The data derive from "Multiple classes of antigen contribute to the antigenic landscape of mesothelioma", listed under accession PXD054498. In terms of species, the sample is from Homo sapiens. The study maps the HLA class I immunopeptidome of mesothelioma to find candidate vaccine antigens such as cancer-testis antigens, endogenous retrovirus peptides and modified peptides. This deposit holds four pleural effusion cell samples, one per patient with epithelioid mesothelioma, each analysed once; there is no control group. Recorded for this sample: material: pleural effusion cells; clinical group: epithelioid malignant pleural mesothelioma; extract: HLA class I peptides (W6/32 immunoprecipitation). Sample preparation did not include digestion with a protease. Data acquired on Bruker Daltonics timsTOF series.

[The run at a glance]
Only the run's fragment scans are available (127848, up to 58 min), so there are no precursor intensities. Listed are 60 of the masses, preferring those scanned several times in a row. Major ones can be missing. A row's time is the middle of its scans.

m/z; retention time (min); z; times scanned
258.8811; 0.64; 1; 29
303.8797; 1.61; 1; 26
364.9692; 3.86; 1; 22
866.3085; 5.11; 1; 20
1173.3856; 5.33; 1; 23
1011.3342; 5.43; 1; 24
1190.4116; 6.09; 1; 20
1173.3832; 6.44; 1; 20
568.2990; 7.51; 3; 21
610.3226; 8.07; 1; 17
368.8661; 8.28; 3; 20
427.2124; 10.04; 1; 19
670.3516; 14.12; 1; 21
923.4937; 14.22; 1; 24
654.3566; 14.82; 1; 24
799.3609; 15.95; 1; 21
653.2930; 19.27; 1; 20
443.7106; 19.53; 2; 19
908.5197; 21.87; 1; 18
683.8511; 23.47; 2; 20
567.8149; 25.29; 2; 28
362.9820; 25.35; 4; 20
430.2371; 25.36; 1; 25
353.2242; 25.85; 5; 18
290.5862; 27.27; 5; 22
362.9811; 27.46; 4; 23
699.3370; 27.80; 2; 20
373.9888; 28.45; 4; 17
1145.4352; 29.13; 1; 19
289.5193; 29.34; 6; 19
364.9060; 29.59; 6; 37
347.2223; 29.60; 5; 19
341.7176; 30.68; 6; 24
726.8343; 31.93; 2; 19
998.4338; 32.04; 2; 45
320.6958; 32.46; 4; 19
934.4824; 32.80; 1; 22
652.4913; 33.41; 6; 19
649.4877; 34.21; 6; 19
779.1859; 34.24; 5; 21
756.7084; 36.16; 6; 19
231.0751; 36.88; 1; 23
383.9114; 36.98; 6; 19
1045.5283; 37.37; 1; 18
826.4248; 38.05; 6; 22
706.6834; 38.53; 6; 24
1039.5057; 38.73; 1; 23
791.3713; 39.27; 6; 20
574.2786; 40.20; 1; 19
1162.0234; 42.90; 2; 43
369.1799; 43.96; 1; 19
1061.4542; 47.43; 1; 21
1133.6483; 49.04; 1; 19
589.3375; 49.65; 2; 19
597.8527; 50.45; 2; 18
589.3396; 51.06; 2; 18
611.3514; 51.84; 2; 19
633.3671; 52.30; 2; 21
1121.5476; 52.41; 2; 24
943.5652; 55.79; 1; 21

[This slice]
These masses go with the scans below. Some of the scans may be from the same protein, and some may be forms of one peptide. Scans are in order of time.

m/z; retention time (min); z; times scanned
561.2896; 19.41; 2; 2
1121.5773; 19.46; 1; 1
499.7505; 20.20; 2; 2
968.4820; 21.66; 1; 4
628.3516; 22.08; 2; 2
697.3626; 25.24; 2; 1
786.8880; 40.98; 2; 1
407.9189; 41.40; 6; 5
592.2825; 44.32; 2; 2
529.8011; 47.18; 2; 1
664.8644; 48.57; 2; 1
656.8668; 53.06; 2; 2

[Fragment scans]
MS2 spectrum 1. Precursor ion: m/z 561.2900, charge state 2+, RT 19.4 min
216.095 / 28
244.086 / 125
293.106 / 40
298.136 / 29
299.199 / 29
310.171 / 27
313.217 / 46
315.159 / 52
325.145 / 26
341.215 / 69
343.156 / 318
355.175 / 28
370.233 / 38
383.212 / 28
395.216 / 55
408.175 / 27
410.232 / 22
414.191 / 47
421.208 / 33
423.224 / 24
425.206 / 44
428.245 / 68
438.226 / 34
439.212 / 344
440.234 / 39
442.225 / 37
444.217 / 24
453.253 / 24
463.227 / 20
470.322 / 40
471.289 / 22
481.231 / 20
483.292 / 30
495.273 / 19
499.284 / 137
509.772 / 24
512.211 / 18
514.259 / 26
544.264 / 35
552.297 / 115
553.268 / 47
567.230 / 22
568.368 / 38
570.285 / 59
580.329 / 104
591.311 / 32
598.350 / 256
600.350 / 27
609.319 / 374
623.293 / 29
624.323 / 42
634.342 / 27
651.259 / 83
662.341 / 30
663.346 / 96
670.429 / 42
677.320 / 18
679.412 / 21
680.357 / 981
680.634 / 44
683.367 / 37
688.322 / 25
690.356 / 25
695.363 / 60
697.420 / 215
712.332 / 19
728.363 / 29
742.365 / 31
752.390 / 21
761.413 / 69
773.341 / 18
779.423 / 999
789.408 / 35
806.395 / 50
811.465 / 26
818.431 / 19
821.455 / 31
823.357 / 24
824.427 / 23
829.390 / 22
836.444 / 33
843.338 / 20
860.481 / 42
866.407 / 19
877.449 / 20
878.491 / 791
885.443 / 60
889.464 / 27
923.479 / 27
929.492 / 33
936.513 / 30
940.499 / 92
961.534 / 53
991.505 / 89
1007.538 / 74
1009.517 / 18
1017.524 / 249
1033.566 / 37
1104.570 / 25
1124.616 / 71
Possible identities:
#1 NEVVAGIKEY	99%
Source protein: Mortality factor 4-like protein 1 (MORF4L1, Q9UBU8) (or a close relative)
What each peak is: y_3 = 439.212 | y_4 = 552.297 | y_5 = 609.319 | y_6 = 680.357 | y_7 = 779.423 | y_8 = 878.491 | y_9 = 1007.538 | b_2 = 244.086 | b_3 = 343.156 | b_4 = 442.225 | b_6 = 570.285 | b_7 = 683.367 | b_8 = 811.465 | b_9 = 940.499 | y_2-H2O = 293.106 | y_3-H2O = 421.208 | y_5-H2O = 591.311 | y_6-H2O = 662.341 | y_7-H2O = 761.413 | y_8-H2O = 860.481 | y_9-H2O²⁺ = 495.273 | b_3-H2O = 325.145 | b_4-NH3 = 425.206 | b_9-NH3 = 923.479 | a_2 = 216.095 | a_3 = 315.159 | internal-VAGI = 341.215 | internal-GIKE = 428.245

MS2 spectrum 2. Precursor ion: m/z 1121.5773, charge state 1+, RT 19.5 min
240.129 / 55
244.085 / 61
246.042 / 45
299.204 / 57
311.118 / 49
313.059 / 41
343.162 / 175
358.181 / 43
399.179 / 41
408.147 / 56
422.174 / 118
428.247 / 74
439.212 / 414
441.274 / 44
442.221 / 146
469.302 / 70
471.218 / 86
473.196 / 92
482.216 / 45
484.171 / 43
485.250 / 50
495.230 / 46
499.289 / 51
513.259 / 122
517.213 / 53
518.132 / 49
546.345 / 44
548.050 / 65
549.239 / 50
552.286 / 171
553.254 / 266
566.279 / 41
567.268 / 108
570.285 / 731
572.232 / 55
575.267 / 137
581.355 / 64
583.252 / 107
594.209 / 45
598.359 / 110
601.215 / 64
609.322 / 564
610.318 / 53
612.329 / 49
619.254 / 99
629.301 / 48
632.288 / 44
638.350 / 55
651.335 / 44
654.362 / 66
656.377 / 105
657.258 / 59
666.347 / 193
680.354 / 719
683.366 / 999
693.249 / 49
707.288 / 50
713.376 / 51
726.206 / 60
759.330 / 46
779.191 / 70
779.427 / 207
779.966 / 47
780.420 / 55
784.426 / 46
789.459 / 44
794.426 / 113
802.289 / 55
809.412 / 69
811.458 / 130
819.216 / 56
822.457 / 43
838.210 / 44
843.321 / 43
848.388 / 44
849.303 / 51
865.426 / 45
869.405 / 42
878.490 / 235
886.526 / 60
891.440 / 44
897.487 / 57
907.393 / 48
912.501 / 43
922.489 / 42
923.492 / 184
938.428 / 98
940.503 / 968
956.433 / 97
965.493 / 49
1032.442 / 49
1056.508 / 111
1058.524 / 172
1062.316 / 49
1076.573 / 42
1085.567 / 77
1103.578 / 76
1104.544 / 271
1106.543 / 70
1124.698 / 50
Same neutral mass as scan 1, in a different charge state and at about the same time. Shared peaks include that scan's b_8, b_9, y_3, y_4, y_5, y_6, y_7 and y_8.
Possible identities:
#1 NEVVAGIKEY	99%
Source protein: Mortality factor 4-like protein 1 (MORF4L1, Q9UBU8) (or a close relative)
What each peak is: y_2 = 311.118 | y_3 = 439.212 | y_4 = 552.286 | y_5 = 609.322 | y_6 = 680.354 | y_7 = 779.427 | y_8 = 878.490 | b_2 = 244.085 | b_3 = 343.162 | b_4 = 442.221 | b_5 = 513.259 | b_6 = 570.285 | b_7 = 683.366 | b_8 = 811.458 | b_9 = 940.503 | b_6-NH3 = 553.254 | b_7-NH3 = 666.347 | b_8-NH3 = 794.426 | b_9-H2O = 922.489 | b_9-NH3 = 923.492 | a_9 = 912.501 | precursor-H2O = 1103.578 | precursor-NH3 = 1104.544 | internal-GIK = 299.204 | internal-GIKE = 428.247 | y_5 iso1 = 610.318 | y_7 iso1 = 780.420

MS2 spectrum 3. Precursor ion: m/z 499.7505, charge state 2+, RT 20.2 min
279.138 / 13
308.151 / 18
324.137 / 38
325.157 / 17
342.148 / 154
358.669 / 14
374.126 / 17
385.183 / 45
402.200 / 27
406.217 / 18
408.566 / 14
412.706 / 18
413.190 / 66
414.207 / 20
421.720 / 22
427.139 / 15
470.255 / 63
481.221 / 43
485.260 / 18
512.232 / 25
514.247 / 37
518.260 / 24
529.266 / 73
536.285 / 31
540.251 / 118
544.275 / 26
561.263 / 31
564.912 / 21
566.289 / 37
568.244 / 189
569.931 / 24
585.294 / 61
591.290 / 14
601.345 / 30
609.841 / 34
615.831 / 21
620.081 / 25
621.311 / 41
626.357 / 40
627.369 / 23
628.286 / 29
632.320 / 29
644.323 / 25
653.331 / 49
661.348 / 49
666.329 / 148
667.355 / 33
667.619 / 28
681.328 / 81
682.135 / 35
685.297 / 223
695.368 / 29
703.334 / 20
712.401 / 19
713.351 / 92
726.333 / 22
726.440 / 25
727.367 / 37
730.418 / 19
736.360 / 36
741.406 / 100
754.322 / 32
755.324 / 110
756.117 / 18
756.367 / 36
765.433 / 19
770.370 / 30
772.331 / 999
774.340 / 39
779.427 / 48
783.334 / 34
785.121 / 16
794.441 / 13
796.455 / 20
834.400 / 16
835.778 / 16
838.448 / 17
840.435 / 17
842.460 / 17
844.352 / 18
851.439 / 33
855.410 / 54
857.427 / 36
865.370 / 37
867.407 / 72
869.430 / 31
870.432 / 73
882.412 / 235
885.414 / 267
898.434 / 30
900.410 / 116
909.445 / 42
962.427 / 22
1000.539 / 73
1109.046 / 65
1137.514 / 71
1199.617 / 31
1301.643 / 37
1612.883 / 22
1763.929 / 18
Possible identities:
#1 ILSGNTAHW	99%
Source protein: Complement receptor type 1 (CR1, P17927) (or a close relative)
What each peak is: y_2 = 342.148 | y_3 = 413.190 | y_4 = 514.247 | y_5 = 628.286 | y_6 = 685.297 | y_7 = 772.331 | y_8 = 885.414 | b_5 = 485.260 | b_8 = 794.441 | y_2-H2O = 324.137 | y_7-H2O = 754.322 | y_7-NH3 = 755.324 | y_8-H2O = 867.407

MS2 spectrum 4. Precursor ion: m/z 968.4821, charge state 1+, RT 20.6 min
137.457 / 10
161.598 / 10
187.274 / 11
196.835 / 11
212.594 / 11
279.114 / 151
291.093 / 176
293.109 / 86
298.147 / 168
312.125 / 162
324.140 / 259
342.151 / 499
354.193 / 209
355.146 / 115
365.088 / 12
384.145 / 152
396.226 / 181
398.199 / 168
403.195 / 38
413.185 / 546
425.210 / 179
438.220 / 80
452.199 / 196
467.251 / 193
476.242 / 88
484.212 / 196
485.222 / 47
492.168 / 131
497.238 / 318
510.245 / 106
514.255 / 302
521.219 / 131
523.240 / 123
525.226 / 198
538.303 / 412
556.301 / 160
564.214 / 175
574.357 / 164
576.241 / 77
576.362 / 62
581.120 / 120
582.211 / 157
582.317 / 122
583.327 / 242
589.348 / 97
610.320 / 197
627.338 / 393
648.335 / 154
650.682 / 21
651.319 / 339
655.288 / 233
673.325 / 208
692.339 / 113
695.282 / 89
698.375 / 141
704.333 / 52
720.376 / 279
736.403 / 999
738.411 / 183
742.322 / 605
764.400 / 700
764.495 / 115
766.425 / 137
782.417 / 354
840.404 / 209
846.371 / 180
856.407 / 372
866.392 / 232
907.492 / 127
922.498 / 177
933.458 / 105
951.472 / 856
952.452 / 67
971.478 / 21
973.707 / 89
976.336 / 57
Possible identities:
#1 ILSGNAAHW	99%
Source protein: Complement receptor type 1 (CR1, P17927)
What each peak is: y_2 = 342.151 | y_3 = 413.185 | y_4 = 484.212 | y_6 = 655.288 | y_7 = 742.322 | b_6 = 556.301 | b_7 = 627.338 | b_8 = 764.400 | y_2-H2O = 324.140 | b_5-H2O = 467.251 | b_6-H2O = 538.303 | b_7-NH3 = 610.320 | a_8 = 736.403 | precursor-NH3 = 951.472 | y_4 iso1 = 485.222

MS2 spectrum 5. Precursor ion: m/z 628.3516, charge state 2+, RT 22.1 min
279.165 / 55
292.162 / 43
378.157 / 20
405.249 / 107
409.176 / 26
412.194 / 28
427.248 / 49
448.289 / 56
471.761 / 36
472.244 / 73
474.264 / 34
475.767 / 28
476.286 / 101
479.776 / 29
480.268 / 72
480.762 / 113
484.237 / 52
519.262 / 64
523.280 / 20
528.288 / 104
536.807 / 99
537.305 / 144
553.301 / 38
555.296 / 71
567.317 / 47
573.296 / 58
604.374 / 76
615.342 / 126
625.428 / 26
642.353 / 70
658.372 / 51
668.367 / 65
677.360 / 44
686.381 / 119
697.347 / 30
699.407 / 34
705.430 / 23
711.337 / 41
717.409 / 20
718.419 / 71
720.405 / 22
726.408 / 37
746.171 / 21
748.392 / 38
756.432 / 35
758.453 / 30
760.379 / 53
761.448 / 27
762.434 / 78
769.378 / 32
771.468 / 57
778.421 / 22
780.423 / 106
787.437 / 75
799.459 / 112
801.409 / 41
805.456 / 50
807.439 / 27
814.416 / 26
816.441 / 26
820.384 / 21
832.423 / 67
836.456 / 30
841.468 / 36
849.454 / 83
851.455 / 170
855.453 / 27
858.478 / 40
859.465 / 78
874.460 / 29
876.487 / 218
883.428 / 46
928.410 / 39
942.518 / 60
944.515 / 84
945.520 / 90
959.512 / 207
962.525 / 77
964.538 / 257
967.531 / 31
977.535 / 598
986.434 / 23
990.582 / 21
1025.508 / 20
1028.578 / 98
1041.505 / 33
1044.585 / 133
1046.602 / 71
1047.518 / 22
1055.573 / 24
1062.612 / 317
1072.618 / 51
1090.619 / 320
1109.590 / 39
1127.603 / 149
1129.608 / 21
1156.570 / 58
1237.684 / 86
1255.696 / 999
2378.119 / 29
Possible identities:
#1 KYLAKNSATLF	99%
Source protein: Mortality factor 4-like protein 1 (MORF4L1, Q9UBU8)
What each peak is: y_2 = 279.165 | y_7 = 780.423 | y_8 = 851.455 | y_9 = 964.538 | y_10 = 1127.603 | b_2 = 292.162 | b_3 = 405.249 | b_4 = 476.286 | b_5 = 604.374 | b_6 = 718.419 | b_7 = 805.456 | b_8 = 876.487 | b_9 = 977.535 | b_10 = 1090.619 | y_9-NH3²⁺ = 474.264 | y_10-H2O = 1109.590 | y_10-H2O²⁺ = 555.296 | b_7-H2O = 787.437 | b_8-H2O = 858.478 | b_8-NH3 = 859.465 | b_9-H2O = 959.512 | b_9-H2O²⁺ = 480.268 | b_9-NH3²⁺ = 480.762 | b_10-H2O = 1072.618 | b_10-H2O²⁺ = 536.807 | b_10-NH3²⁺ = 537.305 | a_4 = 448.289 | a_10 = 1062.612 | precursor = 1255.696

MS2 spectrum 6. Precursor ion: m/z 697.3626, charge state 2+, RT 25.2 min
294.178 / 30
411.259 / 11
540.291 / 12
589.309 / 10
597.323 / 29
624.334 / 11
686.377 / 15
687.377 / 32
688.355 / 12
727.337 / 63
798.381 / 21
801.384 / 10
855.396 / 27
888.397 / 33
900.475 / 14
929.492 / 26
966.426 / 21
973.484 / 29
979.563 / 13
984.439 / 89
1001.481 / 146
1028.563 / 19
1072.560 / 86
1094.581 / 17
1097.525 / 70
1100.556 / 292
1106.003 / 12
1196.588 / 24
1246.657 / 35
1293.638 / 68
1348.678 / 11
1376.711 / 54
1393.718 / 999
Possible identities:
#1 AEVDTRESLVKF	99%
Source protein: RNA helicase aquarius (AQR, O60306)
What each peak is: y_2 = 294.178 | y_8 = 979.563 | y_9 = 1094.581 | y_10²⁺ = 597.323 | b_7 = 801.384 | b_8 = 888.397 | b_9 = 1001.481 | b_10 = 1100.556 | b_9-NH3 = 984.439 | a_9 = 973.484 | a_10 = 1072.560 | precursor-H2O²⁺ = 688.355 | precursor = 1393.718

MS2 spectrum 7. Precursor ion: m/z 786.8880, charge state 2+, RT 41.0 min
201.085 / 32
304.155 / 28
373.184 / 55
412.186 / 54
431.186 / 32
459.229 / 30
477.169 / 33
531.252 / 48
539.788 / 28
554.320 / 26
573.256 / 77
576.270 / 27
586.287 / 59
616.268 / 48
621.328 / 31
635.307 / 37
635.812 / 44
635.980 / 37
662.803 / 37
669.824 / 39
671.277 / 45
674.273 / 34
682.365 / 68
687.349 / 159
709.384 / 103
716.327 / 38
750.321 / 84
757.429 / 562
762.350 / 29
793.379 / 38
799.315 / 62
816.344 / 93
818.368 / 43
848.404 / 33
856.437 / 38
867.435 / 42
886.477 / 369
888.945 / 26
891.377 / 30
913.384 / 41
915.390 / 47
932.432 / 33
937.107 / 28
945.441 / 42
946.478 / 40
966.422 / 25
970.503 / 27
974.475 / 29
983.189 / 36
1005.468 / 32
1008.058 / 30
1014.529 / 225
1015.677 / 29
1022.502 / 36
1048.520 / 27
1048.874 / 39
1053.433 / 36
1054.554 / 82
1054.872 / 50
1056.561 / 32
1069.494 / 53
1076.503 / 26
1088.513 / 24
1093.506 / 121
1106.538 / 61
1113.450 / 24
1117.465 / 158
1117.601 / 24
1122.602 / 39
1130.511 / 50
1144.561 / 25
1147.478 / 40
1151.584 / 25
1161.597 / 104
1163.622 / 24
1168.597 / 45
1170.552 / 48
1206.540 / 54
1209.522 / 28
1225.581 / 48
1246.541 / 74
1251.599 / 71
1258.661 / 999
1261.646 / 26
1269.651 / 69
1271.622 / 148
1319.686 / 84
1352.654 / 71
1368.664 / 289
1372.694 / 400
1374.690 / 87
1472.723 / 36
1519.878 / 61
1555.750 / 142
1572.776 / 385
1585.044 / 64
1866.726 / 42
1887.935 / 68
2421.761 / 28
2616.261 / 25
Possible identities:
#1 AENPFQEPRTVVW	99%
Source protein: AP-5 complex subunit sigma-1 (AP5S1, Q9NUS5)
What each peak is: y_2 = 304.155 | y_6 = 757.429 | y_7 = 886.477 | y_8 = 1014.529 | y_9 = 1161.597 | y_10 = 1258.661 | y_11 = 1372.694 | b_2 = 201.085 | b_4 = 412.186 | b_7 = 816.344 | b_8 = 913.384 | b_9 = 1069.494 | b_10 = 1170.552 | b_11 = 1269.651 | b_11²⁺ = 635.307 | b_12 = 1368.664 | y_9-NH3 = 1144.561 | y_10-NH3²⁺ = 621.328 | b_7-NH3 = 799.315 | b_11-H2O = 1251.599 | precursor = 1572.776 | internal-PFQ = 373.184 | b_11²⁺ iso1 = 635.812

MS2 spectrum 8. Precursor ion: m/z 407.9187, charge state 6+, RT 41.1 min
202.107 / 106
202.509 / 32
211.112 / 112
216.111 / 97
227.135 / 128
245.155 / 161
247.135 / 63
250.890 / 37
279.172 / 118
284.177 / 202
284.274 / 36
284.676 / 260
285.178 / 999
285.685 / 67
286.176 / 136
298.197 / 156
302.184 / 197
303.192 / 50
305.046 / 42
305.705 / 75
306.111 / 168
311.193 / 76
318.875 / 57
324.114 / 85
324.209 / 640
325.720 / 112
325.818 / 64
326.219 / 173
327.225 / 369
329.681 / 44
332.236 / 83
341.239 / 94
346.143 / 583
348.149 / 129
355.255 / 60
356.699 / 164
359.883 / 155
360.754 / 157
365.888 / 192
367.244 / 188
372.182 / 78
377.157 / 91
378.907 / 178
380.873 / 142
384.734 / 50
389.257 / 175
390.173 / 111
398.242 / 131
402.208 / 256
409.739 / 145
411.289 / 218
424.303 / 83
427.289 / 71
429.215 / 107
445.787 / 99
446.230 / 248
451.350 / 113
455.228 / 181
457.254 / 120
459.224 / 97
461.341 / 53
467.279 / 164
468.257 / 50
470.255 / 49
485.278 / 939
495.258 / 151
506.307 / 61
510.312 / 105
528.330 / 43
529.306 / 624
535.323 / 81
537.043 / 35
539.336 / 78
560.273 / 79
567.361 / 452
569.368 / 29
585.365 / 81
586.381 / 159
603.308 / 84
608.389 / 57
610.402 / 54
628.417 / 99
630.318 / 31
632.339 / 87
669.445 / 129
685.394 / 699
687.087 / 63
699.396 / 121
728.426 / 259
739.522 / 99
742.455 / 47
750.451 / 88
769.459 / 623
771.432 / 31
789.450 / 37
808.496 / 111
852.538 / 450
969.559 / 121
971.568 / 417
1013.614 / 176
Possible identities: unassigned

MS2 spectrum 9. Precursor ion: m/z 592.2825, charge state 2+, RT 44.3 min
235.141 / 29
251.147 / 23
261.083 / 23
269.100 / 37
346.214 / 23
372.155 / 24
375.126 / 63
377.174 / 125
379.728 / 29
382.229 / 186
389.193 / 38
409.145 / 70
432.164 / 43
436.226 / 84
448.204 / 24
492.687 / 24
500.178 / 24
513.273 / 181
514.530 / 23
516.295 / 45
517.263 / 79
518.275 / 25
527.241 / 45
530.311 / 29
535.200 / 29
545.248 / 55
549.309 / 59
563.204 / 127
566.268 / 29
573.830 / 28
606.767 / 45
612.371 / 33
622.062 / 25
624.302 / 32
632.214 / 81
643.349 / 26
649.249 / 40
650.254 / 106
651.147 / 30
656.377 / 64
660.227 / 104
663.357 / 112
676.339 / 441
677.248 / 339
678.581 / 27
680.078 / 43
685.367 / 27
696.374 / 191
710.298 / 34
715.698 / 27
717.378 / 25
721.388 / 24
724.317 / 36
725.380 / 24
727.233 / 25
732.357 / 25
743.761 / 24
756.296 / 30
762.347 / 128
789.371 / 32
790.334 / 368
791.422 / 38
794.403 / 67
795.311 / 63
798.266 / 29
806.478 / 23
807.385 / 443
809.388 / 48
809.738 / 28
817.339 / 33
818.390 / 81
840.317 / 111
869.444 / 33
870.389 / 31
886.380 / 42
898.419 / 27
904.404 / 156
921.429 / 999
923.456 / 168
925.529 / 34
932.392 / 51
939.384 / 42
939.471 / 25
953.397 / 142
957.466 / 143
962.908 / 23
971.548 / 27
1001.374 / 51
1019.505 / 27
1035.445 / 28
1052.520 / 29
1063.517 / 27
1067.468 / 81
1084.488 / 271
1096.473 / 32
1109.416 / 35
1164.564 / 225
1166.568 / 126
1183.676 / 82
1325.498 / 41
Possible identities:
#1 VYNMYMHLI	99%
Source protein: RNA helicase aquarius (AQR, O60306)
What each peak is: y_3 = 382.229 | y_4 = 513.273 | y_5 = 676.339 | y_6 = 807.385 | y_7 = 921.429 | y_8 = 1084.488 | b_3 = 377.174 | b_7 = 939.384 | y_7-NH3 = 904.404 | y_8-NH3 = 1067.468 | b_8-NH3 = 1035.445 | a_2 = 235.141 | internal-YNM = 409.145 | internal-YMH = 432.164 | internal-YMHL = 545.248 | internal-MYMH = 563.204

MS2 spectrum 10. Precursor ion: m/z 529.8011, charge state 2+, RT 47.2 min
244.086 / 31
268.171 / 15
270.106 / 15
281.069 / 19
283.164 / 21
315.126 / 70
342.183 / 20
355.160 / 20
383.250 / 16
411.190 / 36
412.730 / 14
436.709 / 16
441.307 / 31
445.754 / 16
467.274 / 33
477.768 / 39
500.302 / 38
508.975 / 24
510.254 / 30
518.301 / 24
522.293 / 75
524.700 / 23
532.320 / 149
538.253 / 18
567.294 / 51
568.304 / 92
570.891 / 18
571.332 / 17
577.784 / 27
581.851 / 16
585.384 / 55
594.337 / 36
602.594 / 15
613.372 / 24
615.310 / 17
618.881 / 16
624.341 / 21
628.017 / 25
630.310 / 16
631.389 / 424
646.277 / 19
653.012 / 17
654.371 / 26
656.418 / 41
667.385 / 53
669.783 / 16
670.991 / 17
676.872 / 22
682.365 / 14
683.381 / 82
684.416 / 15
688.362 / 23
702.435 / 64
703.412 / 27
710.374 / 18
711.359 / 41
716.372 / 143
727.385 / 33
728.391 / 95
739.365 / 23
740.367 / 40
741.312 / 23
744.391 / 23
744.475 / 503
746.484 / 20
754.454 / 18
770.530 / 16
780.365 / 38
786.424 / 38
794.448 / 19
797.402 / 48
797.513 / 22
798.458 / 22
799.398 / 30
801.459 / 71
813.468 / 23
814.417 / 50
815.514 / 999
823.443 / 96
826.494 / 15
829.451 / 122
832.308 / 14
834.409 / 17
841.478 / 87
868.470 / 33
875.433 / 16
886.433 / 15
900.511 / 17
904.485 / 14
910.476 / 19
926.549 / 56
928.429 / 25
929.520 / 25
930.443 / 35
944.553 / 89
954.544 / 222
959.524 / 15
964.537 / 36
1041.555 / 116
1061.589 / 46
Possible identities:
#1 NEALVRMLL	99%
Source protein: Ankyrin repeat domain-containing protein 22 (ANKRD22, Q5VYY1)
What each peak is: y_4 = 532.320 | y_5 = 631.389 | y_6 = 744.475 | y_7 = 815.514 | y_8 = 944.553 | b_2 = 244.086 | b_3 = 315.126 | b_6 = 683.381 | b_6²⁺ = 342.183 | b_7 = 814.417 | y_8-H2O = 926.549 | b_4-NH3 = 411.190 | b_5-NH3 = 510.254 | b_7-NH3 = 797.402 | b_8-NH3 = 910.476 | a_7 = 786.424 | internal-LVRM = 500.302

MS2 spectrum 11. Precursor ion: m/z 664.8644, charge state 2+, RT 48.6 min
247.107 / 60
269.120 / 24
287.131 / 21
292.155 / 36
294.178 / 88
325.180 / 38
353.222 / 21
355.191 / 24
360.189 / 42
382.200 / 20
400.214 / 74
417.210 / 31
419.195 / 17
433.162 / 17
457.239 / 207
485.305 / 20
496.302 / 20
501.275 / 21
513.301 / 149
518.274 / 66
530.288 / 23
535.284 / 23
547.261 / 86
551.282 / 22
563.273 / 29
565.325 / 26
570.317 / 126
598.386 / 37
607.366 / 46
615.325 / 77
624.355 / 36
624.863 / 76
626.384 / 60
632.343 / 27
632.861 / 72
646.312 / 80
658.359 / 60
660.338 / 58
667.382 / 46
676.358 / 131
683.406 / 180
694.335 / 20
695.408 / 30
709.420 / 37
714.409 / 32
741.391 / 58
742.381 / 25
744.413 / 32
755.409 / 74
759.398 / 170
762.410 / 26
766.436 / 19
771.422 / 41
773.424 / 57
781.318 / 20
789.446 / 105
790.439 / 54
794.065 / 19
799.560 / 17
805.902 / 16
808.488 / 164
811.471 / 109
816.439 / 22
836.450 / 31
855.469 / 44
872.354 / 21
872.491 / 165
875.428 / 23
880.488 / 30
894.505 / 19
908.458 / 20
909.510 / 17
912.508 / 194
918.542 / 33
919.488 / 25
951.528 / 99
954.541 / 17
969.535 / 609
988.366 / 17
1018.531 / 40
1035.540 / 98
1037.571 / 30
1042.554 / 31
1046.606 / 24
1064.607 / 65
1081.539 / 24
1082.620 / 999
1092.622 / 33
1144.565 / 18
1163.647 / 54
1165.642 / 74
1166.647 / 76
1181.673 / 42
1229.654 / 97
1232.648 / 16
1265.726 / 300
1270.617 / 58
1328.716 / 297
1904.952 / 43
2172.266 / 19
Possible identities:
#1 VM[Oxidation]LGTQLLYKF	99%
Source protein: Mortality factor 4-like protein 1 (MORF4L1, Q9UBU8) (or a close relative)
What each peak is: y_2 = 294.178 | y_3 = 457.239 | y_4 = 570.317 | y_5 = 683.406 | y_6 = 811.471 | y_7 = 912.508 | y_8 = 969.535 | y_9 = 1082.620 | y_10 = 1229.654 | y_10²⁺ = 615.325 | b_2 = 247.107 | b_3 = 360.189 | b_4 = 417.210 | b_5 = 518.274 | b_6 = 646.312 | b_7 = 759.398 | b_8 = 872.491 | b_9 = 1035.540 | b_10 = 1163.647 | y_7-H2O = 894.505 | y_8-H2O = 951.528 | y_9-H2O = 1064.607 | y_10-CH4SO = 1165.642 | b_7-CH4SO = 695.408 | b_7-H2O = 741.391 | b_7-NH3 = 742.381 | b_8-CH4SO = 808.488 | b_8-NH3 = 855.469 | b_9-NH3 = 1018.531 | precursor-CH4SO²⁺ = 632.861 | precursor = 1328.716 | internal-GTQ-H2O = 269.120 | internal-GTQ = 287.131 | internal-LGTQ = 400.214 | internal-M[Oxidation]LGT = 419.195 | y_10-CH4SO iso1 = 1166.647

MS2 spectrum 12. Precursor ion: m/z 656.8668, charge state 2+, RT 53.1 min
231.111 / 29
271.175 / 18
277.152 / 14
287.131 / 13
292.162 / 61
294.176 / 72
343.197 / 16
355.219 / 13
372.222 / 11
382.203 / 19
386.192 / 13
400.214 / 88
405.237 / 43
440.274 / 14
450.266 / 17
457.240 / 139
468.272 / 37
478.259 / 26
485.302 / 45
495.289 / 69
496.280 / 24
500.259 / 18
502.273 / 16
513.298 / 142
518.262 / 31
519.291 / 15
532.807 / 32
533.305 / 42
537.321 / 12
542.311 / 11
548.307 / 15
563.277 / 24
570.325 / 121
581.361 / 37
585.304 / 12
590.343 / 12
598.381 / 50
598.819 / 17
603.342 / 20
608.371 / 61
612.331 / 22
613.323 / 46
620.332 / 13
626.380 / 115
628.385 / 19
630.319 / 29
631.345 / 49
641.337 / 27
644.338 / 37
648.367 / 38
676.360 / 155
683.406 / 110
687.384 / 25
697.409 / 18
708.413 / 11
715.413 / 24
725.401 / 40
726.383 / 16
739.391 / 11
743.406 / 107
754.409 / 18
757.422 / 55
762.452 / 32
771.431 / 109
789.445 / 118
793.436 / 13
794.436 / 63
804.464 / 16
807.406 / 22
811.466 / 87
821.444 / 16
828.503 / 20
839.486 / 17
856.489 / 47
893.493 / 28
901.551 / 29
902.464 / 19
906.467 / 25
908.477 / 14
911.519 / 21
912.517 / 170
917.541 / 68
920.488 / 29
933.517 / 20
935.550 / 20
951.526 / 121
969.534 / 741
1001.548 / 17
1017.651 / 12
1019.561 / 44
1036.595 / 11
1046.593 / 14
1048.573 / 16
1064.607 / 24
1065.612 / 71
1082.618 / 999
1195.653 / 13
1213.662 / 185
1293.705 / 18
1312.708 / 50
Compared with scan 11, the neutral mass is about 16.00 Da lighter. The peaks in common include that scan's y_2, y_3, y_4, y_5, y_6, y_7, y_8 and y_9. Shifted by that mass: scan 11's b_2 to 231.111, b_5 to 502.273, b_6 to 630.319, b_7 to 743.406, b_8 to 856.489.
Possible identities:
#1 VMLGTQLLYKF	99%
Source protein: Mortality factor 4-like protein 1 (MORF4L1, Q9UBU8) (or a close relative)
What each peak is: y_2 = 294.176 | y_3 = 457.240 | y_4 = 570.325 | y_5 = 683.406 | y_6 = 811.466 | y_7 = 912.517 | y_8 = 969.534 | y_9 = 1082.618 | y_10 = 1213.662 | b_2 = 231.111 | b_5 = 502.273 | b_6 = 630.319 | b_7 = 743.406 | b_8 = 856.489 | b_9 = 1019.561 | y_2-NH3 = 277.152 | y_6-NH3 = 794.436 | y_8-H2O = 951.526 | y_9-H2O = 1064.607 | y_9-NH3 = 1065.612 | y_9-H2O²⁺ = 532.807 | y_9-NH3²⁺ = 533.305 | y_10-H2O = 1195.653 | y_10-NH3²⁺ = 598.819 | b_7-H2O = 725.401 | b_7-NH3 = 726.383 | b_9-H2O = 1001.548 | a_7 = 715.413 | a_8 = 828.503 | precursor-NH3²⁺ = 648.367 | precursor = 1312.708 | internal-GTQ = 287.131 | internal-YK = 292.162 | internal-TQL = 343.197 | internal-LGTQ = 400.214

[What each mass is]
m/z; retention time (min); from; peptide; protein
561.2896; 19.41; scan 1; NEVVAGIKEY; MORF4L1 (or a close relative)
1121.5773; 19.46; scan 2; NEVVAGIKEY; MORF4L1 (or a close relative)
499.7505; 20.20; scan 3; ILSGNTAHW; CR1 (or a close relative)
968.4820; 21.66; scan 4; ILSGNAAHW; CR1
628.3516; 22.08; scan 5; KYLAKNSATLF; MORF4L1
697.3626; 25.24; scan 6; AEVDTRESLVKF; AQR
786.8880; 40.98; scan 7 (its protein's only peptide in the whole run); AENPFQEPRTVVW; AP5S1 (rests on one peptide)
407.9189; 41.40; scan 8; unknown; -
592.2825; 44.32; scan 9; VYNMYMHLI; AQR
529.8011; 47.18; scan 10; NEALVRMLL; ANKRD22
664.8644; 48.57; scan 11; VM[Oxidation]LGTQLLYKF; MORF4L1 (or a close relative)
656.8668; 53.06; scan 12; VMLGTQLLYKF; MORF4L1 (or a close relative)

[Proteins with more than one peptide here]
- Scans 1, 2, 5, 11 and 12: 3 peptides of Mortality factor 4-like protein 1 (MORF4L1, Q9UBU8). These scans cover residues 254-263, 266-276 and 335-345 of its 362 residues. 2 of the peptides could also come from a close relative.
- Scans 3 and 4: 2 peptides of Complement receptor type 1 (CR1, P17927). These scans cover residues 596-604 and 1046-1054 of its 2039 residues. 1 of the peptides could also come from a close relative.
- Scans 6 and 9: 2 peptides of RNA helicase aquarius (AQR, O60306). These scans cover residues 357-368 and 1365-1373 of its 1485 residues.